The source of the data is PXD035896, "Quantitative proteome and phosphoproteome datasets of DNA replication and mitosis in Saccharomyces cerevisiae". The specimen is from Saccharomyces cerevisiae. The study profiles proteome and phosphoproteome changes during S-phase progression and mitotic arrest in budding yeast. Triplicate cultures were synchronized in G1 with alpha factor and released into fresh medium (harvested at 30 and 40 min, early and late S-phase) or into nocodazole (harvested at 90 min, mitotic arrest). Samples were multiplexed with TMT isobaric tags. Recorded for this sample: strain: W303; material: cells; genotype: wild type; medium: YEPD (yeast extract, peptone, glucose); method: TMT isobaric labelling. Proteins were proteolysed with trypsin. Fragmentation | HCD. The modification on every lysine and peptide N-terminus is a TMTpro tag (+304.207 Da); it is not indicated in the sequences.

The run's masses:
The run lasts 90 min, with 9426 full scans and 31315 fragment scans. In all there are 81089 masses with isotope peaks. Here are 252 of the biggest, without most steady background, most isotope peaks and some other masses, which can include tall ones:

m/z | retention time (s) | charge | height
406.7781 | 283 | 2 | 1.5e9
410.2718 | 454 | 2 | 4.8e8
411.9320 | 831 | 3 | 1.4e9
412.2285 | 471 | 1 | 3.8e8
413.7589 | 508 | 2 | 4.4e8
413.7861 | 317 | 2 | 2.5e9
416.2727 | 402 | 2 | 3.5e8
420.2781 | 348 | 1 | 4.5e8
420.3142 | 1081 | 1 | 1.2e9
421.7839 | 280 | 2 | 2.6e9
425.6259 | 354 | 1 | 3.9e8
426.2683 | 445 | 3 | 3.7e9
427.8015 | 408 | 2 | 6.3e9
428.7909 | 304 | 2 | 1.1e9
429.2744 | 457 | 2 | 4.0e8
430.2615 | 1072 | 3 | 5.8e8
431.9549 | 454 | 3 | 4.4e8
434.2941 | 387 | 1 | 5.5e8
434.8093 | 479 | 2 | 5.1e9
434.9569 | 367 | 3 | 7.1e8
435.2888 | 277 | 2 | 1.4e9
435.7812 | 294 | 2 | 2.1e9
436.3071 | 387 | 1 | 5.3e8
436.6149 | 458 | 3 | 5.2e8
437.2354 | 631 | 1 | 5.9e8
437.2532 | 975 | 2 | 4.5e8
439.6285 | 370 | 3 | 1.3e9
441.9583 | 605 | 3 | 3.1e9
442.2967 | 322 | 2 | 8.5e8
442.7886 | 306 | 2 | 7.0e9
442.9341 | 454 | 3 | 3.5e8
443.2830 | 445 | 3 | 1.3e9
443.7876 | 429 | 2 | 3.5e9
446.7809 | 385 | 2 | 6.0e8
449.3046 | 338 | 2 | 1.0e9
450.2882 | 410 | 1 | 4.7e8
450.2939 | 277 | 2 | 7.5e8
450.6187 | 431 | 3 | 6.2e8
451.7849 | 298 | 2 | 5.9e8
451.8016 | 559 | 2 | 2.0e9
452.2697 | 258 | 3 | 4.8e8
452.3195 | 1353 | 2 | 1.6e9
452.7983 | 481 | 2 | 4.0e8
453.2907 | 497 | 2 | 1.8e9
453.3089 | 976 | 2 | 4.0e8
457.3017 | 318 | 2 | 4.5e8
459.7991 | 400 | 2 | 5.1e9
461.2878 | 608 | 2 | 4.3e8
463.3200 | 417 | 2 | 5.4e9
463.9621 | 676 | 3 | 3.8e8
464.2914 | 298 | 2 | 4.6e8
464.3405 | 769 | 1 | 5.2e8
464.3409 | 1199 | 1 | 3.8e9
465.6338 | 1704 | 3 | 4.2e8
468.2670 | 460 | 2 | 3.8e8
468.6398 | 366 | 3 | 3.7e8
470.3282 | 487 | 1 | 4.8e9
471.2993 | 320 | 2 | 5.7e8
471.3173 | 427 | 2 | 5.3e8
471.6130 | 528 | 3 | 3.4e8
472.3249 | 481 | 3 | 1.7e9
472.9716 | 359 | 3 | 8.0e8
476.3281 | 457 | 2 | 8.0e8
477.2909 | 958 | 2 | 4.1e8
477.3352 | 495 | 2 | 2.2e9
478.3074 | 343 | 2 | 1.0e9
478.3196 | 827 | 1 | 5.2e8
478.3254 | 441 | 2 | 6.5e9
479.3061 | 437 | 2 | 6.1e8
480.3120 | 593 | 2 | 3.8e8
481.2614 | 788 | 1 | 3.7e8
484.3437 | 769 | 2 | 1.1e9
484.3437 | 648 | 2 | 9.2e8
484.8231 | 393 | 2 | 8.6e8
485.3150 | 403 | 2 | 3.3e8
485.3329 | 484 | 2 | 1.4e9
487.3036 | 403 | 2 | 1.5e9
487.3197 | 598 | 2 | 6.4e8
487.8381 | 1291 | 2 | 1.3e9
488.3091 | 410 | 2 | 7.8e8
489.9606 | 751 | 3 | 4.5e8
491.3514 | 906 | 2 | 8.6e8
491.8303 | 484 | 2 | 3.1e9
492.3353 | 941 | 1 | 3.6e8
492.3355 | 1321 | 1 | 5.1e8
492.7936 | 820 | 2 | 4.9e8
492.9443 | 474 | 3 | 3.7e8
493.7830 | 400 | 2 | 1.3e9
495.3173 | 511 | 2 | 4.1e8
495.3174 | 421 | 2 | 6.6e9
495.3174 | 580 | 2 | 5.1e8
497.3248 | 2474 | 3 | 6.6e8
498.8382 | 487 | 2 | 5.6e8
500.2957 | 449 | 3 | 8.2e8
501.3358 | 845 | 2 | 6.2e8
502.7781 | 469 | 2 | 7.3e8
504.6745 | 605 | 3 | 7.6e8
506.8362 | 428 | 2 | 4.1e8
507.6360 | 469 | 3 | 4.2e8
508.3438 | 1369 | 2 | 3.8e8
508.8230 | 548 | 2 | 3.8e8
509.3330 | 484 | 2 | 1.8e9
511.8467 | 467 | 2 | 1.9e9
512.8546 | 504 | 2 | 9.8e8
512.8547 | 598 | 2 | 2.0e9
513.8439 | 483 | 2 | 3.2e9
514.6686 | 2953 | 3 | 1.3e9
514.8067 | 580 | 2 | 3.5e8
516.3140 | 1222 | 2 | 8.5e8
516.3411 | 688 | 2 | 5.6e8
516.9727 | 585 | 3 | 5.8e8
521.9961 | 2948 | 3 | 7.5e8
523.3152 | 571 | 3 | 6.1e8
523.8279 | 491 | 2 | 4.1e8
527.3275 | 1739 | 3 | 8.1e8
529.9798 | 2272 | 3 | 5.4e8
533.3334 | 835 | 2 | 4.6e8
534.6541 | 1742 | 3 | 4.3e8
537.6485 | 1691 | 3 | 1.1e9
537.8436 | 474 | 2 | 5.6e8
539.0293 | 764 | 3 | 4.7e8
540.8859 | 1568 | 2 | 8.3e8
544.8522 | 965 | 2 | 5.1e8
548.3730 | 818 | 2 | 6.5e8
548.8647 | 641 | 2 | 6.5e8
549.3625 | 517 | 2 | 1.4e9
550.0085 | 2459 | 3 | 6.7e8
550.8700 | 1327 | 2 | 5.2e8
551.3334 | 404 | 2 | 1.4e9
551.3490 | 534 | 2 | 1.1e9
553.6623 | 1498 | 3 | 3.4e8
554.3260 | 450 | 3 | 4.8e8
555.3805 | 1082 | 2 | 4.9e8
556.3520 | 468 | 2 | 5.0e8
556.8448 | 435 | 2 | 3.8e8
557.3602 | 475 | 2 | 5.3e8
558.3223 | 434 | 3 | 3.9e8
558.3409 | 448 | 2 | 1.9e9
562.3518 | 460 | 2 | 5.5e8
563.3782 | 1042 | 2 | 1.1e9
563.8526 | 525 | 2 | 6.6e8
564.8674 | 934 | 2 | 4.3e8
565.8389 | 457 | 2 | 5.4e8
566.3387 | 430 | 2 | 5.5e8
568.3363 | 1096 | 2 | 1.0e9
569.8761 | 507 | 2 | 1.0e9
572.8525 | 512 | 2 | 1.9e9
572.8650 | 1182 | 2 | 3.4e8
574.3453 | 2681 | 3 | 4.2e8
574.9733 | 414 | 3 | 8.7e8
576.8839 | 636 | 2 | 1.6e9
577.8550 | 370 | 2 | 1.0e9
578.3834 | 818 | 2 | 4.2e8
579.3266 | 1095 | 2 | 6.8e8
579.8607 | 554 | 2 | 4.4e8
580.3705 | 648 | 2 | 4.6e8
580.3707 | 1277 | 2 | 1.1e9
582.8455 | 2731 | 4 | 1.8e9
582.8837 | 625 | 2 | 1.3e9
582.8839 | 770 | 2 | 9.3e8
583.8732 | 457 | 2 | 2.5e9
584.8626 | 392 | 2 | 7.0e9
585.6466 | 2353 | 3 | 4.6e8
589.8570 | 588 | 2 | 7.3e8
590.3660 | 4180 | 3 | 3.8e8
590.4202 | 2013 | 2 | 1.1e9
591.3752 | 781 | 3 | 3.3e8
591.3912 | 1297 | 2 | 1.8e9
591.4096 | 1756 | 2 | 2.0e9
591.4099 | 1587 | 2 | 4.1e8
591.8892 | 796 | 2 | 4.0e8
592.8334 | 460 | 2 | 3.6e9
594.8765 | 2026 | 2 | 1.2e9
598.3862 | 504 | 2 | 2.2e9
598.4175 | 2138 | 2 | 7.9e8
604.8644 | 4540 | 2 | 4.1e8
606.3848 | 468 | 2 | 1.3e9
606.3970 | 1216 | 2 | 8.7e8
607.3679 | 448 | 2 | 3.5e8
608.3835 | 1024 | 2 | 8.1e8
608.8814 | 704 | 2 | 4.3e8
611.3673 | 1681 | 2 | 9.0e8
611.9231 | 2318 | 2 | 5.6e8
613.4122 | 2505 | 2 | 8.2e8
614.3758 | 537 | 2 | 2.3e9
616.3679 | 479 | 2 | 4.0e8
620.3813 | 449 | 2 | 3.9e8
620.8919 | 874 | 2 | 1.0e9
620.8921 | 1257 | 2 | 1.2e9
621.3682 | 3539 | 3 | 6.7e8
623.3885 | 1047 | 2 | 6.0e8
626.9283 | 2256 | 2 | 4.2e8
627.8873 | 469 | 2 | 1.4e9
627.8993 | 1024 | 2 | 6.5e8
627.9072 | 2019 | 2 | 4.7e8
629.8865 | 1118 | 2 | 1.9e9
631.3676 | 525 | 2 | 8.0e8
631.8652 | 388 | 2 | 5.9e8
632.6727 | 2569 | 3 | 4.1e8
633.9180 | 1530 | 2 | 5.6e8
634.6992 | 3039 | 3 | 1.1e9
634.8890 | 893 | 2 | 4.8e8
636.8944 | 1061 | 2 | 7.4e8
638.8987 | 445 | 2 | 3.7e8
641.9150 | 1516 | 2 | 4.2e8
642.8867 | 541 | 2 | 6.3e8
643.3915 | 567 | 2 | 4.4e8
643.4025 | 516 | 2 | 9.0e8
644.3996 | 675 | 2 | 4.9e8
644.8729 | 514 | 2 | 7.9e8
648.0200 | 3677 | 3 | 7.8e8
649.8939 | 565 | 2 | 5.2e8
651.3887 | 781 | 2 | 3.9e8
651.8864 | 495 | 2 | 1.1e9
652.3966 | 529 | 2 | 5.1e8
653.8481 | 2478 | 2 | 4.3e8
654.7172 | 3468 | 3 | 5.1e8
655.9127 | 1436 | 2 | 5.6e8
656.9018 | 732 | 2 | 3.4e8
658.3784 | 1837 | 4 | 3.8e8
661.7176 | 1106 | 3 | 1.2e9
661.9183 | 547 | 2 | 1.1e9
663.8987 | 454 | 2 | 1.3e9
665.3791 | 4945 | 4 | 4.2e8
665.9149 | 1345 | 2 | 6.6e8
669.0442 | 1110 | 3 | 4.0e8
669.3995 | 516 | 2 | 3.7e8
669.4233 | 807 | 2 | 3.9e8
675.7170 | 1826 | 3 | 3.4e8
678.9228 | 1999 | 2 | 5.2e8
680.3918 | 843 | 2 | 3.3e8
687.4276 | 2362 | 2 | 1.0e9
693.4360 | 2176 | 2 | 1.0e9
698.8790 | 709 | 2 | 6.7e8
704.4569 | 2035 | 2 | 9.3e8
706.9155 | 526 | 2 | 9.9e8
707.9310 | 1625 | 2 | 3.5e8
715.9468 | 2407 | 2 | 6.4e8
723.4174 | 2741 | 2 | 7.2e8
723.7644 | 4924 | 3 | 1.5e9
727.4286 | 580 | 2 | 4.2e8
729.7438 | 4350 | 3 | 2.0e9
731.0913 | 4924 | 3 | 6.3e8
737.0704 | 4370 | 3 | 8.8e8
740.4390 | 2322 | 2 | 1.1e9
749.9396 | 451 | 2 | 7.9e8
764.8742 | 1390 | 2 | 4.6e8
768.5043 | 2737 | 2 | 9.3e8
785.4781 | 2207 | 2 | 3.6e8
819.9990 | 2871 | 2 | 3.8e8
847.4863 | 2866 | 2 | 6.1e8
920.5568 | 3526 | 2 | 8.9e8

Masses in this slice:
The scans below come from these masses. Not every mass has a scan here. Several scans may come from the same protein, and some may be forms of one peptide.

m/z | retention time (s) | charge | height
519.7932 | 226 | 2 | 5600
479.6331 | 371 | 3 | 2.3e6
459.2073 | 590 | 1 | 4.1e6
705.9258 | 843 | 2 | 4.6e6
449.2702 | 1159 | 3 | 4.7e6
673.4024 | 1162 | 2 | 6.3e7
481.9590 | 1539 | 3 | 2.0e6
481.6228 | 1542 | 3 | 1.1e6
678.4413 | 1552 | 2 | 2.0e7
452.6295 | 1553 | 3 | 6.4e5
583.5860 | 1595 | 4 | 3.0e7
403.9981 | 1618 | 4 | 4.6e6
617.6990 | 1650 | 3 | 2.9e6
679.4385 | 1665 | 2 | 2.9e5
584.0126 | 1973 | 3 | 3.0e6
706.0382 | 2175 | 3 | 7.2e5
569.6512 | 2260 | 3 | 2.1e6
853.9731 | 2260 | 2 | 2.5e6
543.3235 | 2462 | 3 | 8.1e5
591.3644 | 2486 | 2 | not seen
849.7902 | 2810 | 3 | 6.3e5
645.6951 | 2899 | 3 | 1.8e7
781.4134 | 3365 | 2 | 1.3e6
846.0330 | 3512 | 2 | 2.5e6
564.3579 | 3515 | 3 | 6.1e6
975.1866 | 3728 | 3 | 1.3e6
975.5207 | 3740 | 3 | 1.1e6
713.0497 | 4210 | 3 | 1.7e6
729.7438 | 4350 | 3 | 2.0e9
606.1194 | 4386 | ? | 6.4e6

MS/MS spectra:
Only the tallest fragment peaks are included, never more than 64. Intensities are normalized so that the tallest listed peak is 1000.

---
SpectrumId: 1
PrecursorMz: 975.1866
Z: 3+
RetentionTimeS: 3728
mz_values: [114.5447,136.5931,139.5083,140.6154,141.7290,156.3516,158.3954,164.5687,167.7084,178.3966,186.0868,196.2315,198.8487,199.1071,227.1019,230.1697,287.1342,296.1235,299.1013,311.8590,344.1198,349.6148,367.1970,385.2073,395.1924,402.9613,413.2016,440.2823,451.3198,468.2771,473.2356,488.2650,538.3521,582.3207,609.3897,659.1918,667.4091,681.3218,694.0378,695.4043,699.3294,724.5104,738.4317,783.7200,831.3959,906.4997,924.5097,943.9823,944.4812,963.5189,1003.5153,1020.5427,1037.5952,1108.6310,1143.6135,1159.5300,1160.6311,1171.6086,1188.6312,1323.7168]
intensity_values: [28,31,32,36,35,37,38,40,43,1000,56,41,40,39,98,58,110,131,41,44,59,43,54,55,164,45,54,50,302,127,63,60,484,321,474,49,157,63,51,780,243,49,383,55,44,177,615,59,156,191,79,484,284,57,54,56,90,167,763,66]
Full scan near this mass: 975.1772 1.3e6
Identified fragments: 451.3198 is y1 +K; 538.3521 is y2 +S; 609.3897 is y3 +A; 738.4317 is y4 +E; 924.5097 is y5 +W; 1037.5952 is y6 +I; 1108.6310 is y7 +A; 1323.7168 is y9 +TN; 1171.6086 is y20^2; 468.2771 is b1 +Y; 582.3207 is b2 +N; 695.4043 is b3 +L; 906.4997 is b5 +PN; 963.5189 is b6 +G; 1020.5427 is b7 +G; 1188.6312 is b9 +PA; 1003.5153 is b7-17; 440.2823 is a1; 667.4091 is a3; 1160.6311 is a9; 186.0868 is int. NA; 199.1071 is int. PE-28; 227.1019 is int. PE; 287.1342 is int. TNA; 395.1924 is int. PAPE; 413.2016 is int. PESV
Leading candidate: YNLPNGGPAPESVTNAIWEASK (prob. 99%)

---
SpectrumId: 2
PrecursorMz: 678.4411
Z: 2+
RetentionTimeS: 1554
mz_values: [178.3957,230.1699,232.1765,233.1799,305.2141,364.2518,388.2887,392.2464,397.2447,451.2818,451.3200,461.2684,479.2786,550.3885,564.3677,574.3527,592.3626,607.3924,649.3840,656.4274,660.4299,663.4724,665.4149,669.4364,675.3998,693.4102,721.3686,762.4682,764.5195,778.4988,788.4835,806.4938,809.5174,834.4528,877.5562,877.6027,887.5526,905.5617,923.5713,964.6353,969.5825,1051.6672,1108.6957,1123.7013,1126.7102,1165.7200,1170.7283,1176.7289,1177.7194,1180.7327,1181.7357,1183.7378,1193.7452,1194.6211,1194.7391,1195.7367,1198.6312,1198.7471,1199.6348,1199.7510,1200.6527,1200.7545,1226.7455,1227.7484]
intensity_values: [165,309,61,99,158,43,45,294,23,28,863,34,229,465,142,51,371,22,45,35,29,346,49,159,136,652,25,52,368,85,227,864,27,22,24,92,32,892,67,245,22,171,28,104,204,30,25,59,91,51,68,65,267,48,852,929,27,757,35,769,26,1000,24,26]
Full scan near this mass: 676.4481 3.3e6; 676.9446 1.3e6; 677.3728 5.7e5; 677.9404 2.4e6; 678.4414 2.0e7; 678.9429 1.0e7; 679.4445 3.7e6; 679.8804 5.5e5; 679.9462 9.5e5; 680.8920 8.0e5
Identified fragments: 451.3200 is y1 +K; 550.3885 is y2 +V; 663.4724 is y3 +L; 764.5195 is y4 +T; 877.6027 is y5 +L; 964.6353 is y6 +S; 392.2464 is b1 +S; 479.2786 is b2 +S; 592.3626 is b3 +L; 693.4102 is b4 +T; 806.4938 is b5 +L; 905.5617 is b6 +V; 461.2684 is b2-18; 574.3527 is b3-18; 675.3998 is b4-18; 788.4835 is b5-18; 887.5526 is b6-18; 364.2518 is a1; 451.2818 is a2; 564.3677 is a3; 665.4149 is a4; 778.4988 is a5; 669.4364 is p-18^2; 305.2141 is cleaved tag
Leading candidate: SSLTLVK (prob. 99%)

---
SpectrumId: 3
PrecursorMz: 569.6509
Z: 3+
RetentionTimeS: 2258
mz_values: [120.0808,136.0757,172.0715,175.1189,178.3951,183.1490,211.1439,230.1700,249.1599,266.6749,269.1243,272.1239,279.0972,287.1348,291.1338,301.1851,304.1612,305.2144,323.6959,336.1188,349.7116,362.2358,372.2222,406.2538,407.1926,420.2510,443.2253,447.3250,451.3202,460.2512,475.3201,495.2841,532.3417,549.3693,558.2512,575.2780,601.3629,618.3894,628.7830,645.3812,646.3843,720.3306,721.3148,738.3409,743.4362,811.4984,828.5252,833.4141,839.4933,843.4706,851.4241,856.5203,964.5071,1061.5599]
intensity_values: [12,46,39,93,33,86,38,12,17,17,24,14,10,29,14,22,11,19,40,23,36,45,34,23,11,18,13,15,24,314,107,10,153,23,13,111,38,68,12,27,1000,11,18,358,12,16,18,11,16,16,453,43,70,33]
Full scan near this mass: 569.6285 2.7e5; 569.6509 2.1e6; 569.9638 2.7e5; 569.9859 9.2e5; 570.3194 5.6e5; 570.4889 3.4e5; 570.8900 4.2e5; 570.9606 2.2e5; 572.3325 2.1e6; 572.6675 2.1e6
Identified fragments: 175.1189 is y1 +R; 304.1612 is y2 +E; 460.2512 is y4 +GV; 575.2780 is y5 +D; 738.3409 is y6 +Y; 851.4241 is y7 +L; 964.5071 is y8 +L; 1061.5599 is y9 +P; 362.2358 is b1 +G; 475.3201 is b2 +L; 532.3417 is b3 +G; 646.3843 is b4 +N; 743.4362 is b5 +P; 856.5203 is b6 +L; 287.1348 is y2-17; 443.2253 is y4-17; 558.2512 is y5-17; 720.3306 is y6-18; 721.3148 is y6-17; 833.4141 is y7-18; 839.4933 is b6-17; 447.3250 is a2; 618.3894 is a4; 828.5252 is a6; 172.0715 is int. GN; 183.1490 is int. PL-28; 211.1439 is int. PL; 269.1243 is int. GNP; 272.1239 is int. DGV; 279.0972 is int. YD; 336.1188 is int. YDG; 136.0757 is imm. Y; 305.2144 is cleaved tag
Leading candidate: GLGNPLLYDGVER (prob. 99%)

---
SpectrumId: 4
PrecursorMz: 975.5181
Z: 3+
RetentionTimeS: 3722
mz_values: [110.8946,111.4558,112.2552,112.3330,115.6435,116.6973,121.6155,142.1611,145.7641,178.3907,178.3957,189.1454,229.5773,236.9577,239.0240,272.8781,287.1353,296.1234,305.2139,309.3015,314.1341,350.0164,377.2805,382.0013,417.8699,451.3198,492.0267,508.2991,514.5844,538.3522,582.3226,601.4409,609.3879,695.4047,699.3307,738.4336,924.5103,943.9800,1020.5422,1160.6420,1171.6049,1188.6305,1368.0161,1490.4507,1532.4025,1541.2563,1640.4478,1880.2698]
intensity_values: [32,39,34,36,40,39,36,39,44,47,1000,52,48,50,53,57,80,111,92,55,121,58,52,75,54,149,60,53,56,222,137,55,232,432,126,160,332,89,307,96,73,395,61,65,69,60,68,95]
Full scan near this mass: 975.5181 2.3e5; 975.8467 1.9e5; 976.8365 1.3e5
Identified fragments: 451.3198 is y1 +K; 538.3522 is y2 +S; 609.3879 is y3 +A; 738.4336 is y4 +E; 924.5103 is y5 +W; 582.3226 is b2 +YN; 695.4047 is b3 +L; 1020.5422 is b7; 1188.6305 is b9 +PA; 1160.6420 is a9; 287.1353 is int. TNA; 296.1234 is int. PES-18; 314.1341 is int. PES; 305.2139 is cleaved tag
Leading candidate: YNLPNGGPAPESVTNAIWEASK at M+1 (prob. 85%)

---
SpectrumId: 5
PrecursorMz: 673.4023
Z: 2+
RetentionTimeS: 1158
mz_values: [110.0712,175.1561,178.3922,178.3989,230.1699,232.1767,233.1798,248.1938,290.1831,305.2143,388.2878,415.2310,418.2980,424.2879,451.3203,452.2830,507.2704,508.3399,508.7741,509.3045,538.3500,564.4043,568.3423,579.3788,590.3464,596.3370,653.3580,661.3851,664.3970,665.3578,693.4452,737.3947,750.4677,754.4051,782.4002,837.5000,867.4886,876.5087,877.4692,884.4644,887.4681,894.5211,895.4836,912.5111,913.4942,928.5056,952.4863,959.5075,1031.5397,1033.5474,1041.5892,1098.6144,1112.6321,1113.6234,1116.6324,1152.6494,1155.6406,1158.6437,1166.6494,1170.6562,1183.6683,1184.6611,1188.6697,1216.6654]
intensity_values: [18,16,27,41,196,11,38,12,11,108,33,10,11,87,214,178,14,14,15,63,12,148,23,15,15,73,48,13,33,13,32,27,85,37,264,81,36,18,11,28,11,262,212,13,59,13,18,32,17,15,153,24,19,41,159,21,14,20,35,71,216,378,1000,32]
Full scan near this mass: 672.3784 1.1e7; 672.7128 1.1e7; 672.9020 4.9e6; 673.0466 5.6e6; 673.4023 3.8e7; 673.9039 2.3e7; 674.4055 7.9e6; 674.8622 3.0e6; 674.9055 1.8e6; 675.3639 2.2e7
Identified fragments: 451.3203 is y1 +K; 564.4043 is y2 +L; 693.4452 is y3 +E; 750.4677 is y4 +G; 837.5000 is y5 +S; 894.5211 is y6 +G; 452.2830 is b1 +F; 509.3045 is b2 +G; 596.3370 is b3 +S; 653.3580 is b4 +G; 782.4002 is b5 +E; 895.4836 is b6 +L; 876.5087 is y6-18; 877.4692 is b6-18; 424.2879 is a1; 568.3423 is a3; 754.4051 is a5; 867.4886 is a6; 664.3970 is p-18^2; 305.2143 is cleaved tag
Leading candidate: FGSGELK (prob. 99%)

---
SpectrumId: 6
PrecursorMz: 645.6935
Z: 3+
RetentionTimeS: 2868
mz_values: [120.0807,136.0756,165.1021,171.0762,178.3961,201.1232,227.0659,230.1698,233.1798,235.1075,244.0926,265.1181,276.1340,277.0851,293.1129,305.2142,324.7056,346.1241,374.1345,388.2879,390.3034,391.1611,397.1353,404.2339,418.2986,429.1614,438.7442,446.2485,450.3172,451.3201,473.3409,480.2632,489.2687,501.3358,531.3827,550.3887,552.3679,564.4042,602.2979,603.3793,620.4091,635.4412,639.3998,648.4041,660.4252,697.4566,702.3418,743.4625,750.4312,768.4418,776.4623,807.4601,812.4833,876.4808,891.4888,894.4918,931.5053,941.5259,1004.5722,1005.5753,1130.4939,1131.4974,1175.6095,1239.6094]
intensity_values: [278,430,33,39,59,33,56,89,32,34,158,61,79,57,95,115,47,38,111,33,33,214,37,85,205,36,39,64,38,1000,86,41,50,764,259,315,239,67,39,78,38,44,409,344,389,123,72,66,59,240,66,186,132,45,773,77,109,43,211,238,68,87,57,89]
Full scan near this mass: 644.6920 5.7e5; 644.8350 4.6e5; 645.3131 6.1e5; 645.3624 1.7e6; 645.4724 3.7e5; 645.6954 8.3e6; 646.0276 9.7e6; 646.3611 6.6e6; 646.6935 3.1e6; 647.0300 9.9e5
Identified fragments: 451.3201 is y1 +K; 552.3679 is y2 +T; 639.3998 is y3 +S; 768.4418 is y4 +E; 931.5053 is y5 +Y; 501.3358 is b2 +PV; 648.4041 is b3 +F; 776.4623 is b4 +Q; 891.4888 is b5 +D; 1004.5722 is b6 +L; 750.4312 is y4-18; 473.3409 is a2; 620.4091 is a3; 244.0926 is int. QD; 265.1181 is int. YE-28; 276.1340 is int. FQ; 293.1129 is int. YE; 391.1611 is int. FQD; 120.0807 is imm. F; 136.0756 is imm. Y; 305.2142 is cleaved tag; 1005.5753 is b6+i
Leading candidate: PVFQDLYESTK (prob. 99%)

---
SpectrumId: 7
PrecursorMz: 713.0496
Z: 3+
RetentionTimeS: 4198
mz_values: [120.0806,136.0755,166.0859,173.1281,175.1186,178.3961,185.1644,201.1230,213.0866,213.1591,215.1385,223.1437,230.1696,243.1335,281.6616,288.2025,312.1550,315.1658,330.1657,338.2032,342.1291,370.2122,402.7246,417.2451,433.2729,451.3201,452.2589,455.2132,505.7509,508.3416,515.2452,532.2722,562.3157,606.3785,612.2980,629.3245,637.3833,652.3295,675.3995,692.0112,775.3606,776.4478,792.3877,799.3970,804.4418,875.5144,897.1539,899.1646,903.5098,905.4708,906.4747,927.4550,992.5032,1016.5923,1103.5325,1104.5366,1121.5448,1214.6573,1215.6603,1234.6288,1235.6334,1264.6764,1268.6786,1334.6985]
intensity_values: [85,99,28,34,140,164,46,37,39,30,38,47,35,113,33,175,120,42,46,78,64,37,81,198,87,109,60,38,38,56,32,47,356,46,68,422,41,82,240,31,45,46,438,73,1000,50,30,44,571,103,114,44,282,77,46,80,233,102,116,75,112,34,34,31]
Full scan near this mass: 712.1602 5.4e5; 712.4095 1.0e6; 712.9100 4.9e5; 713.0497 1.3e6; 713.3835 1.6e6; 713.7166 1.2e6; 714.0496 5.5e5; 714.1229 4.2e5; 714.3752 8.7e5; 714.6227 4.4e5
Identified fragments: 175.1186 is y1 +R; 288.2025 is y2 +L; 417.2451 is y3 +E; 532.2722 is y4 +D; 629.3245 is y5 +P; 315.1658 is y5^2; 792.3877 is y6 +Y; 905.4708 is y7 +I; 992.5032 is y8 +S; 1121.5448 is y9 +E; 1234.6288 is y10 +L; 433.2729 is b1 +Q; 562.3157 is b2 +E; 675.3995 is b3 +L; 804.4418 is b4 +E; 903.5098 is b5 +V; 1016.5923 is b6 +L; 515.2452 is y4-17; 612.2980 is y5-17; 775.3606 is y6-17; 1103.5325 is y9-18; 1214.6573 is b8-18; 776.4478 is a4; 875.5144 is a5; 173.1281 is int. SI-28; 185.1644 is int. VL-28; 201.1230 is int. SI; 213.0866 is int. PD; 213.1591 is int. VL; 215.1385 is int. EL-28; 243.1335 is int. EL; 312.1550 is int. LES-18; 330.1657 is int. LES; 342.1291 is int. PDE; 455.2132 is int. PDEL; 136.0755 is imm. Y; 906.4747 is y7+i; 1215.6603 is b8-18+i; 1235.6334 is y10+i
Leading candidate: QELEVLESIYPDELR (prob. 99%)

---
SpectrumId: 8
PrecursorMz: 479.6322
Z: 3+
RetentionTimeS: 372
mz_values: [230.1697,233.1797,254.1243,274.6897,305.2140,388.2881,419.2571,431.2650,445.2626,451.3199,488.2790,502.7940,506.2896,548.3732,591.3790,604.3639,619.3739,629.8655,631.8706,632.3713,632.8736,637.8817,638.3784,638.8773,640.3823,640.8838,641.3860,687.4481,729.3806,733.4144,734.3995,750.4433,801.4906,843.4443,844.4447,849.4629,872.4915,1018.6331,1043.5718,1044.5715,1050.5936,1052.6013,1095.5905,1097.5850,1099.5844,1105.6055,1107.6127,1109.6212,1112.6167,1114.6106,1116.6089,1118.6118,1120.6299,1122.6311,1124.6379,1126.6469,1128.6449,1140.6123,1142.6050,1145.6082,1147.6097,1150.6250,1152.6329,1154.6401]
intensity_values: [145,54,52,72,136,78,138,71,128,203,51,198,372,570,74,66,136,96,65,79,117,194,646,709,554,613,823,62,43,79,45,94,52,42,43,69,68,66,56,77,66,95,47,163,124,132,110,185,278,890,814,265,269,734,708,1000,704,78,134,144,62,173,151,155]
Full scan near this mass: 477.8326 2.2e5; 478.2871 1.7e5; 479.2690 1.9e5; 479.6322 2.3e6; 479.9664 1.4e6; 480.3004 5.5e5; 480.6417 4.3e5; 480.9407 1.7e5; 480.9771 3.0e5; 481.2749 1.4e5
Identified fragments: 451.3199 is y1 +K; 548.3732 is y2 +P; 274.6897 is y2^2; 1018.6331 is y6; 419.2571 is b1 +N; 506.2896 is b2 +S; 619.3739 is b3 +I; 733.4144 is b4 +N; 445.2626 is b5^2 +R; 687.4481 is y3-17; 801.4906 is y4-17; 488.2790 is b2-18; 872.4915 is b5-17; 591.3790 is a3; 305.2140 is cleaved tag
Leading candidate: NSINRPK (prob. 90%)

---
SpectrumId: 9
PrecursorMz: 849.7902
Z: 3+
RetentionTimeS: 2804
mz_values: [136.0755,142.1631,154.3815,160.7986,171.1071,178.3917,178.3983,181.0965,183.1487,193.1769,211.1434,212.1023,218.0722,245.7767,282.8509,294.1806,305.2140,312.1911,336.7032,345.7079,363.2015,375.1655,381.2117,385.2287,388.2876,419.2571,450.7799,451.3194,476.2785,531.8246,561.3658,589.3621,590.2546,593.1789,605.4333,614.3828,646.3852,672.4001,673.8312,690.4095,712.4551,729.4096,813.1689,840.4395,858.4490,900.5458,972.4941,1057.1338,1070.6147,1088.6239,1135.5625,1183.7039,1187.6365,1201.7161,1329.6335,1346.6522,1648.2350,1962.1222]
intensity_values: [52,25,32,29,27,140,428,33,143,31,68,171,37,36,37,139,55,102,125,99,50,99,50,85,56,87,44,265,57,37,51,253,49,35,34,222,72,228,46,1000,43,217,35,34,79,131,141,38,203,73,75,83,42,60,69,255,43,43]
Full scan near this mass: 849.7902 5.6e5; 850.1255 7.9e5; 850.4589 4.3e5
Identified fragments: 451.3194 is y1 +K; 614.3828 is y2 +Y; 729.4096 is y3 +D; 858.4490 is y4 +E; 972.4941 is y5 +N; 1135.5625 is y6 +Y; 1346.6522 is y8 +PN; 673.8312 is y8^2; 419.2571 is b1 +N; 476.2785 is b2 +G; 589.3621 is b3 +L; 690.4095 is b4 +T; 900.5458 is b6 +PI; 1088.6239 is b8 +TS; 1201.7161 is b9 +L; 840.4395 is y4-18; 1329.6335 is y8-17; 672.4001 is b4-18; 1070.6147 is b8-18; 1183.7039 is b9-18; 561.3658 is a3; 183.1487 is int. PI-28; 211.1434 is int. PI; 212.1023 is int. PN; 294.1806 is int. LTP-18; 312.1911 is int. LTP; 375.1655 is int. PNY; 136.0755 is imm. Y; 305.2140 is cleaved tag
Leading candidate: NGLTPITSLPNYNEDYK (prob. 99%)

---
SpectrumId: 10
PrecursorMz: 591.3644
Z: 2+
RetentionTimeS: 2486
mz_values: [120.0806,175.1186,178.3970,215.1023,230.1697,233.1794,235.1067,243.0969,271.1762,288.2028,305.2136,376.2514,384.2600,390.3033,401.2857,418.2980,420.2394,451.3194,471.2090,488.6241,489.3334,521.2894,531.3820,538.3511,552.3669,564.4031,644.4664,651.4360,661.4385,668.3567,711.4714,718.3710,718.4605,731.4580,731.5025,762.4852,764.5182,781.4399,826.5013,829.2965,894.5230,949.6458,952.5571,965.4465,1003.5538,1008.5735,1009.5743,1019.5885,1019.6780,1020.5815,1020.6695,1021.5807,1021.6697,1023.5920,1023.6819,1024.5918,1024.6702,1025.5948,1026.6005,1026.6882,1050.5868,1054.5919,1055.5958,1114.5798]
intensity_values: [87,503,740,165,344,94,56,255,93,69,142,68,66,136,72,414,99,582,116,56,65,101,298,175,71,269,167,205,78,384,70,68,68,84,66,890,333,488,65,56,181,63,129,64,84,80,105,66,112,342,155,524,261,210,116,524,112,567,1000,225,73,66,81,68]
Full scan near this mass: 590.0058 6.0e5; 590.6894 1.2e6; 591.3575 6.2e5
Identified fragments: 175.1186 is y1 +R; 288.2028 is y2 +L; 401.2857 is y3 +I; 661.4385 is y5 +FL; 762.4852 is y6 +T; 420.2394 is b1 +D; 521.2894 is b2 +T; 668.3567 is b3 +F; 781.4399 is b4 +L; 894.5230 is b5 +I; 271.1762 is y2-17; 384.2600 is y3-17; 120.0806 is imm. F; 305.2136 is cleaved tag
Leading candidate: DTFLILR (prob. 98%)

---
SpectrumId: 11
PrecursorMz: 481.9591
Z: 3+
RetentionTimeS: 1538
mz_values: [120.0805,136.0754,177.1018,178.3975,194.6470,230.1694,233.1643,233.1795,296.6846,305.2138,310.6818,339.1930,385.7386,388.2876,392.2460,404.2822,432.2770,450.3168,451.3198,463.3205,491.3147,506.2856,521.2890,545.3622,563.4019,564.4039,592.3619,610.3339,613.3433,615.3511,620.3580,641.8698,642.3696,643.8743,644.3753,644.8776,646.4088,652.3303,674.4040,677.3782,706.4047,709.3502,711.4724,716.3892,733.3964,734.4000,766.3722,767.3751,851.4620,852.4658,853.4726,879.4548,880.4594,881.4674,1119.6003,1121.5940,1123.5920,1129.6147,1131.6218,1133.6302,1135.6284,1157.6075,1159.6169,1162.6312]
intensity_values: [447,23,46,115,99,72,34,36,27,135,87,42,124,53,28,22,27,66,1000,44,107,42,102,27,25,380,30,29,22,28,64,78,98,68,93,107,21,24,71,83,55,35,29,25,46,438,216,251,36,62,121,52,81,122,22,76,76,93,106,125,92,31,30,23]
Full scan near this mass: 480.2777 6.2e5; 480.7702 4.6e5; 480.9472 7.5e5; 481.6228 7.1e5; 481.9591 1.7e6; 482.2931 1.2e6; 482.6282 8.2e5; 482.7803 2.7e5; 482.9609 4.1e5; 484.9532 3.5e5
Identified fragments: 451.3198 is y1 +K; 564.4039 is y2 +I; 392.2460 is b1 +S; 521.2890 is b2 +E; 652.3303 is b3 +M; 709.3502 is b4 +G; 766.3722 is b5 +G; 879.4548 is b6 +L; 851.4620 is a6; 305.2138 is cleaved tag; 767.3751 is b5+i; 852.4658 is a6+i; 880.4594 is b6+i
Leading candidate: SEMGGLIK at M+1 (prob. 99%)

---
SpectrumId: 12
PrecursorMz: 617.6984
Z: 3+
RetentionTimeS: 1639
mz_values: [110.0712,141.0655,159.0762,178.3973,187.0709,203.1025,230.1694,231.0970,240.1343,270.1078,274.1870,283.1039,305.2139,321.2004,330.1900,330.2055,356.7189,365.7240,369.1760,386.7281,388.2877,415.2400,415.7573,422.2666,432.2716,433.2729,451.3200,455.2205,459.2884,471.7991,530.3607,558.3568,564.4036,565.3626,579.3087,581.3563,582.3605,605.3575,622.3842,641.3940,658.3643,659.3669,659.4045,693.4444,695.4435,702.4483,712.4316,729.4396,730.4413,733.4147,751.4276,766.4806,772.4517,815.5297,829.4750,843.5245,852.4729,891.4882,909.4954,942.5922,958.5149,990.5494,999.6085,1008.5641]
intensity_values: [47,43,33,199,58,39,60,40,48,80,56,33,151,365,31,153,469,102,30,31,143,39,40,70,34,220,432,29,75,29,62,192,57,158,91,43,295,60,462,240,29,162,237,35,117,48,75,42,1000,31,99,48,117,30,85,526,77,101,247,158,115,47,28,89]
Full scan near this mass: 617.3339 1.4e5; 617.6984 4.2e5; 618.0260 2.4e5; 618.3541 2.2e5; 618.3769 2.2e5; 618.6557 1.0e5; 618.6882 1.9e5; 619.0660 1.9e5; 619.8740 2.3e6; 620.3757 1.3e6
Identified fragments: 451.3200 is y1 +K; 565.3626 is y2 +N; 622.3842 is y3 +G; 751.4276 is y4 +E; 852.4729 is y5 +T; 909.4954 is y6 +G; 1008.5641 is y7 +V; 459.2884 is b2 +PG; 558.3568 is b3 +V; 659.4045 is b4 +T; 730.4413 is b5 +A; 843.5245 is b6 +I; 942.5922 is b7 +V; 999.6085 is b8 +G; 605.3575 is y3-17; 733.4147 is y4-18; 891.4882 is y6-18; 990.5494 is y7-18; 641.3940 is b4-18; 712.4316 is b5-18; 530.3607 is a3; 702.4483 is a5; 815.5297 is a6; 141.0655 is int. GT-18; 159.0762 is int. GT; 187.0709 is int. EG; 203.1025 is int. TE-28; 231.0970 is int. TE; 305.2139 is cleaved tag
Leading candidate: PGVTAIVGTEGNK (prob. 99%)

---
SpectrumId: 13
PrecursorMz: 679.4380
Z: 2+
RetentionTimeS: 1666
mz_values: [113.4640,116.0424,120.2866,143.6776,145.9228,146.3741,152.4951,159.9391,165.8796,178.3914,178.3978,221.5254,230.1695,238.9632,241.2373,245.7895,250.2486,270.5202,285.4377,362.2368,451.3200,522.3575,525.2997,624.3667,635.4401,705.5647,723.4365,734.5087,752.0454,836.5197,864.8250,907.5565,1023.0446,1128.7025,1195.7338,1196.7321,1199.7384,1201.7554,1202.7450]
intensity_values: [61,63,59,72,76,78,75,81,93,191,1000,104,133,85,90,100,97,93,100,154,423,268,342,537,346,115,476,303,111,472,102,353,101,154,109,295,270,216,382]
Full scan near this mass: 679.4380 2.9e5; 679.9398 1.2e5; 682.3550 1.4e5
Identified fragments: 451.3200 is y1 +K; 522.3575 is y2 +A; 635.4401 is y3 +L; 734.5087 is y4 +V; 362.2368 is b1 +G; 525.2997 is b2 +Y; 624.3667 is b3 +V; 723.4365 is b4 +V; 836.5197 is b5 +L; 907.5565 is b6 +A
Leading candidate: GYVVLAK (prob. 99%)

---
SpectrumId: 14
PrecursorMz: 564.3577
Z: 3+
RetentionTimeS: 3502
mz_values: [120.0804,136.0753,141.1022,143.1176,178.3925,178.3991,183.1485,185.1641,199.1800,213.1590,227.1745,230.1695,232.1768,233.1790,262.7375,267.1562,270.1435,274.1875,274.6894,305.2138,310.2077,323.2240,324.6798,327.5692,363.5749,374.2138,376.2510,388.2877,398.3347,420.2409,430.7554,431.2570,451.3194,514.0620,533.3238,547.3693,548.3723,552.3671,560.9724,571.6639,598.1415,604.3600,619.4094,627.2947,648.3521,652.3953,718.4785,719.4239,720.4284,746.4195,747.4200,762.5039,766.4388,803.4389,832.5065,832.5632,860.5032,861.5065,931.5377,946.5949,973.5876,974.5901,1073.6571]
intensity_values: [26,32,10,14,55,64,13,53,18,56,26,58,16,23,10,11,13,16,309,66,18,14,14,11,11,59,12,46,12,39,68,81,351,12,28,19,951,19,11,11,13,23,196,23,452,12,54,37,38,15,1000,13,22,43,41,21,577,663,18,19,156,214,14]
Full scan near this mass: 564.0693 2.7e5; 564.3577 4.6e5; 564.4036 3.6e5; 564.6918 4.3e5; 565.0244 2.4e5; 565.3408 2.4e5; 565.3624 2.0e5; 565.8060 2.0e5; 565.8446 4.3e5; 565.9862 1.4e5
Identified fragments: 451.3194 is y1 +K; 548.3723 is y2 +P; 274.6894 is y2^2; 619.4094 is y3 +A; 310.2077 is y3^2; 718.4785 is y4 +V; 420.2409 is b1 +D; 533.3238 is b2 +L; 648.3521 is b3 +D; 747.4200 is b4 +V; 860.5032 is b5 +I; 973.5876 is b6 +L; 719.4239 is a4; 832.5065 is a5; 185.1641 is int. VI-28; 199.1800 is int. IL-28; 213.1590 is int. VI; 227.1745 is int. IL; 305.2138 is cleaved tag
Leading candidate: DLDVILVAPK (prob. 99%)

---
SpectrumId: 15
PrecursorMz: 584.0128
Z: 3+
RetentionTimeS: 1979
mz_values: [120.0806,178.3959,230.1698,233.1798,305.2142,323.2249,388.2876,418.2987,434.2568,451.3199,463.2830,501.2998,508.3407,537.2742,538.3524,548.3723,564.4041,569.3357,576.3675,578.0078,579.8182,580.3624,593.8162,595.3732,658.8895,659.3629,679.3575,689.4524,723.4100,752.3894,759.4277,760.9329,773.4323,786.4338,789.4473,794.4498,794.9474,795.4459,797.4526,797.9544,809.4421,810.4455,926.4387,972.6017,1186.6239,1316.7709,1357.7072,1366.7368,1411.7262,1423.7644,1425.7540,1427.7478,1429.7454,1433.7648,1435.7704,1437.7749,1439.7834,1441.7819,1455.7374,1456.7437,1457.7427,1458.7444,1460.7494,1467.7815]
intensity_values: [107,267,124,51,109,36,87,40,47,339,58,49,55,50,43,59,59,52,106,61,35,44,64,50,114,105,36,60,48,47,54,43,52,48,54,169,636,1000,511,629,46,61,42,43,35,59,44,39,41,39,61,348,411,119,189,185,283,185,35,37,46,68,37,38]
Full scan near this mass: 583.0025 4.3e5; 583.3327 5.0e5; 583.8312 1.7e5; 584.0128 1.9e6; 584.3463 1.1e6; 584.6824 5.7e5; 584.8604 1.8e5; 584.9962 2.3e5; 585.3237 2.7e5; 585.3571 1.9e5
Identified fragments: none made
Leading candidate: unidentified

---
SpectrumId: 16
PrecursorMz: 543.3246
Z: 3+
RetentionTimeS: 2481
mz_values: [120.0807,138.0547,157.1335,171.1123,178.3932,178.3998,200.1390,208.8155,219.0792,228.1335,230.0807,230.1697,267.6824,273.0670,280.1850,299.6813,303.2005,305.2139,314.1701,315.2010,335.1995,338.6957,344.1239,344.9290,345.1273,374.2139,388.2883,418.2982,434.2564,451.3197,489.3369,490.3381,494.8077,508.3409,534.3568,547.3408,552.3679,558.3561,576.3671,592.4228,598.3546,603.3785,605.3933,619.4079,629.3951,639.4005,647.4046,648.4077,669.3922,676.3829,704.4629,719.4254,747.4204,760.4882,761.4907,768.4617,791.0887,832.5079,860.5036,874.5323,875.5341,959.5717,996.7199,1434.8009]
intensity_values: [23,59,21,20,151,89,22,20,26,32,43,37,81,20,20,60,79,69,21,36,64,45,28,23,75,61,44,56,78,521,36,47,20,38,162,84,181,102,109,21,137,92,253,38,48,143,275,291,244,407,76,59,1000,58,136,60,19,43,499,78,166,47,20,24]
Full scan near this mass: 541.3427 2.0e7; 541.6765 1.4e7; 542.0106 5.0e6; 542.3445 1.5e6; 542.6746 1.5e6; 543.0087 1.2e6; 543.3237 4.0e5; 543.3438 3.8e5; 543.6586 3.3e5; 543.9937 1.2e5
Identified fragments: 451.3197 is y1 +K; 598.3546 is y2 +M[+15.9949]; 299.6813 is y2^2; 669.3922 is y3 +A; 335.1995 is y3^2; 768.4617 is y4 +V; 434.2564 is b1 +E; 547.3408 is b2 +L; 676.3829 is b3 +E; 747.4204 is b4 +A; 860.5036 is b5 +L; 959.5717 is b6 +V; 534.3568 is y2-64; 267.6824 is y2-64^2; 605.3933 is y3-64; 303.2005 is y3-64^2; 704.4629 is y4-64; 719.4254 is a4; 832.5079 is a5; 171.1123 is int. VA; 219.0792 is int. AM[+15.9949]; 314.1701 is int. LEA; 305.2139 is cleaved tag
Leading candidate: ELEALVAM[+15.9949]K (prob. 99%)

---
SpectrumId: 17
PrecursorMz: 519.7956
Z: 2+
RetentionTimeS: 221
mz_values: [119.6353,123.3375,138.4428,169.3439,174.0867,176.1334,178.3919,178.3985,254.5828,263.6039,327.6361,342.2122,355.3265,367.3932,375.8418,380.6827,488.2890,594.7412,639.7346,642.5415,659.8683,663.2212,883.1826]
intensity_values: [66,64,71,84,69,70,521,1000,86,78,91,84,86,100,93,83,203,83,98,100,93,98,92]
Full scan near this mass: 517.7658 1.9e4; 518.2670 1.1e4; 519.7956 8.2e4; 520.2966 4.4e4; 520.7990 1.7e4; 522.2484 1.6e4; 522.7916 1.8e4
Identified fragments: none made
Leading candidate: unidentified

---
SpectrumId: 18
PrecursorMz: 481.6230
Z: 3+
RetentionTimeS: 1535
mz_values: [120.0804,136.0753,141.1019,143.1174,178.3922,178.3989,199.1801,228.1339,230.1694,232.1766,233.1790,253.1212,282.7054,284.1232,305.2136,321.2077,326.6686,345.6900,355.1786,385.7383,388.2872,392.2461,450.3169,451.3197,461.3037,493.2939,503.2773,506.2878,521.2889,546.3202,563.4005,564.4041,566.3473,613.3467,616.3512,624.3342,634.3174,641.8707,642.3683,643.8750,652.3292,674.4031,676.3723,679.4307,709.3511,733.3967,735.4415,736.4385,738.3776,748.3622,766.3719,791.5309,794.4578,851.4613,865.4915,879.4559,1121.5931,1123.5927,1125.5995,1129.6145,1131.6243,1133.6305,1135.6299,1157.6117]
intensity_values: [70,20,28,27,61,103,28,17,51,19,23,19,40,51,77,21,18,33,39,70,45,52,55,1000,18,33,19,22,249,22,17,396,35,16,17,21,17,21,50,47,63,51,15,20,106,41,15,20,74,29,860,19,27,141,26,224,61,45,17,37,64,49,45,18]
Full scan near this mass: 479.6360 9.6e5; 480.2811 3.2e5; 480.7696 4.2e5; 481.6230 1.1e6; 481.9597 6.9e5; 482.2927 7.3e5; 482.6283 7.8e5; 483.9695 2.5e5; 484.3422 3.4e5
Identified fragments: 451.3197 is y1 +K; 564.4041 is y2 +I; 282.7054 is y2^2; 791.5309 is y5 +GGL; 392.2461 is b1 +S; 521.2889 is b2 +E; 652.3292 is b3 +M; 709.3511 is b4 +G; 766.3719 is b5 +G; 879.4559 is b6 +L; 503.2773 is b2-18; 634.3174 is b3-18; 748.3622 is b5-18; 493.2939 is a2; 624.3342 is a3; 738.3776 is a5; 851.4613 is a6; 228.1339 is int. GGL; 305.2136 is cleaved tag
Leading candidate: SEMGGLIK (prob. 99%)

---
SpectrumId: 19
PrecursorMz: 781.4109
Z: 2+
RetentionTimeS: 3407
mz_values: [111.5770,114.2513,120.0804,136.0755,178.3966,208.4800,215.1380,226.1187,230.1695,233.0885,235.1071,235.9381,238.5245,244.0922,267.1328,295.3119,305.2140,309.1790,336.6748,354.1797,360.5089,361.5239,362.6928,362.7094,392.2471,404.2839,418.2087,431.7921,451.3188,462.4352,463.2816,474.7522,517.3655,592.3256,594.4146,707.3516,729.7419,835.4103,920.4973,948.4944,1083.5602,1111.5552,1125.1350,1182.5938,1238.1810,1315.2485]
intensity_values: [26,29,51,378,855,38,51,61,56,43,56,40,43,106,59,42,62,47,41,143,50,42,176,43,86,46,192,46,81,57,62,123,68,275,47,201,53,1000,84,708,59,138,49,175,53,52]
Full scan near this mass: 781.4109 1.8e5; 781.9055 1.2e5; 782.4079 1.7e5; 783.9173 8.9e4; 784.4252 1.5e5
Identified fragments: 267.1328 is y2 +TF; 392.2471 is b1 +S; 463.2816 is b2 +A; 592.3256 is b3 +E; 707.3516 is b4 +D; 835.4103 is b5 +Q; 948.4944 is b6 +L; 1111.5552 is b7 +Y; 1182.5938 is b8 +A; 920.4973 is a6; 1083.5602 is a7; 215.1380 is int. IT; 235.1071 is int. YA; 244.0922 is int. DQ; 120.0804 is imm. F; 136.0755 is imm. Y; 305.2140 is cleaved tag
Leading candidate: SAEDQLYAITF (prob. 90%)

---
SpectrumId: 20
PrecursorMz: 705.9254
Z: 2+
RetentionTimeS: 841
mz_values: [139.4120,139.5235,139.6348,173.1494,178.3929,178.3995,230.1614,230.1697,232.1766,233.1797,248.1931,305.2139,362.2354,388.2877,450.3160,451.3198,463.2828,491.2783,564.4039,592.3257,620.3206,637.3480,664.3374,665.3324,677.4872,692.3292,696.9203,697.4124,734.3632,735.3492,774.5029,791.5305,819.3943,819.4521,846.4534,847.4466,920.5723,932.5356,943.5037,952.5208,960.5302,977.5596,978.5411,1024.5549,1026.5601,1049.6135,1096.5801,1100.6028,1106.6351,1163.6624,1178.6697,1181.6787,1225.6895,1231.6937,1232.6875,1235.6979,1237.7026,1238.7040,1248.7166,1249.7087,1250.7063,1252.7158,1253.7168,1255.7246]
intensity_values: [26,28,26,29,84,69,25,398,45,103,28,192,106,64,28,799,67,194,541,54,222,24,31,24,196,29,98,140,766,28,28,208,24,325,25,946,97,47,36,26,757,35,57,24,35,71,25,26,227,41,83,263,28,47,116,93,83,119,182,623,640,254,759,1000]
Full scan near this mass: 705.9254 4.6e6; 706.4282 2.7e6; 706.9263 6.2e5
Identified fragments: 451.3198 is y1 +K; 564.4039 is y2 +I; 677.4872 is y3 +I; 791.5305 is y4 +N; 920.5723 is y5 +E; 1049.6135 is y6 +E; 362.2354 is b1 +G; 491.2783 is b2 +E; 620.3206 is b3 +E; 734.3632 is b4 +N; 847.4466 is b5 +I; 960.5302 is b6 +I; 774.5029 is y4-17; 943.5037 is b6-17; 463.2828 is a2; 592.3257 is a3; 819.4521 is a5; 932.5356 is a6; 696.9203 is p-18^2; 697.4124 is p-17^2; 305.2139 is cleaved tag
Leading candidate: GEENIIK (prob. 50%); else GEENLIK (prob. 50%)
These differ only by I and L, which have the same mass.

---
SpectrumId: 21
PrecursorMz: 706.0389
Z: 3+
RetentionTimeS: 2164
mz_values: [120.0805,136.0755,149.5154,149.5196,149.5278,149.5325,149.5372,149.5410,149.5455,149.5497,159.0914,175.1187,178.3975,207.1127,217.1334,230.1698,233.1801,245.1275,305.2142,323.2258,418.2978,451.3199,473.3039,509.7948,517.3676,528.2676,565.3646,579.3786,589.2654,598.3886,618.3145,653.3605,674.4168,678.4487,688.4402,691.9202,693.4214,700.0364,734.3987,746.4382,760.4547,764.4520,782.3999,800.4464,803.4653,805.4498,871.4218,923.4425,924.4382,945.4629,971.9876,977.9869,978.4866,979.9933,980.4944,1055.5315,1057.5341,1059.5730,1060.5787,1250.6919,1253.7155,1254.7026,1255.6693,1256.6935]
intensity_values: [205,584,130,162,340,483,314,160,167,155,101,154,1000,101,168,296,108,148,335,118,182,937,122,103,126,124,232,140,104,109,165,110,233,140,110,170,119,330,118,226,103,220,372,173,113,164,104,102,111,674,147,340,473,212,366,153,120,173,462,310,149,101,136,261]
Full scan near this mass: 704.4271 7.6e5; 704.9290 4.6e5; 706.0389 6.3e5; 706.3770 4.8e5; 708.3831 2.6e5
Identified fragments: 451.3199 is y1 +K; 565.3646 is y2 +N; 693.4214 is y3 +Q; 764.4520 is y4 +A; 653.3605 is b3 +NFS; 782.3999 is b4 +E; 945.4629 is b5 +Y; 700.0364 is p-18^3; 120.0805 is imm. F; 136.0755 is imm. Y; 305.2142 is cleaved tag
Leading candidate: NFSEYPFYAQNK (prob. 99%)

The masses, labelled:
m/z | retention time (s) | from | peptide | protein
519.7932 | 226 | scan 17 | unknown | -
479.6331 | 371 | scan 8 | NSINRPK | ALB1
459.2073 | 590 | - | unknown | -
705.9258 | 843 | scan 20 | GEENIIK (I or L uncertain) | ARO3 (or a close relative)
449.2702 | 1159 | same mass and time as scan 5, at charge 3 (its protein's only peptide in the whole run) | FGSGELK | SML1 (rests on one peptide)
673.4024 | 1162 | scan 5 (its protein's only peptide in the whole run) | FGSGELK | SML1 (rests on one peptide)
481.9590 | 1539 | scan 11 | SEMGGLIK at M+1 | SFA1
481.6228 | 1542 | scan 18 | SEMGGLIK | SFA1
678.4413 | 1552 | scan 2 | SSLTLVK | ALB1
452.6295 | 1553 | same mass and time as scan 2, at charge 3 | SSLTLVK | ALB1
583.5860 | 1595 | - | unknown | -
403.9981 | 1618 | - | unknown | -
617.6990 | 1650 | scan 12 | PGVTAIVGTEGNK | ARO3
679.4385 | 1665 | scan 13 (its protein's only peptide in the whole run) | GYVVLAK | YPR1 (rests on one peptide)
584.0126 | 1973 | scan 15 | unknown | -
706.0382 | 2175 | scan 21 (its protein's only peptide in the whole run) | NFSEYPFYAQNK | SNT1 (rests on one peptide)
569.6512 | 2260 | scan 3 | GLGNPLLYDGVER | QCR2
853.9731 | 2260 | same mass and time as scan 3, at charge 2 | GLGNPLLYDGVER | QCR2
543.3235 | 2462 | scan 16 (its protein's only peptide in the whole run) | ELEALVAM[+15.9949]K | CBR1 (rests on one peptide)
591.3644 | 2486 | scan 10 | DTFLILR | ARO3
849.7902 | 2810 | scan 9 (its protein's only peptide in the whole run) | NGLTPITSLPNYNEDYK | CEM1 (rests on one peptide)
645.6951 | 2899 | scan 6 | PVFQDLYESTK | ILV5
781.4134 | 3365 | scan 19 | SAEDQLYAITF | QCR2
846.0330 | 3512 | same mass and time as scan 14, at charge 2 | DLDVILVAPK | ILV5
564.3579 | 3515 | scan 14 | DLDVILVAPK | ILV5
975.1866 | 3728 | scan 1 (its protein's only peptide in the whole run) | YNLPNGGPAPESVTNAIWEASK | PGM1 (rests on one peptide)
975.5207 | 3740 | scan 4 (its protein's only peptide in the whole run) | YNLPNGGPAPESVTNAIWEASK at M+1 | PGM1 (rests on one peptide)
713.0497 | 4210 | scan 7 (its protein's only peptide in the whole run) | QELEVLESIYPDELR | GIR2 (rests on one peptide)
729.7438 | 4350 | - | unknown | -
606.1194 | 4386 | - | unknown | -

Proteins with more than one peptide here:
- Scans 2 and 8: 2 peptides of Ribosome biogenesis protein ALB1 (ALB1, P47019). These scans cover residues 5-11 and 138-144 of its 175 residues.
- Scans 3 and 19: 2 peptides of Cytochrome b-c1 complex subunit 2, mitochondrial (QCR2, P07257). These scans cover residues 141-151 and 154-166 of its 368 residues.
- Scans 6 and 14: 2 peptides of Ketol-acid reductoisomerase, mitochondrial (ILV5, P06168). These scans cover residues 188-197 and 337-347 of its 395 residues.
- Scans 10, 12 and 20: 3 peptides of Phospho-2-dehydro-3-deoxyheptonate aldolase, phenylalanine-inhibited (ARO3, P14843). These scans cover residues 41-47 and 223-242 of its 370 residues. 1 of the peptides could also come from a close relative.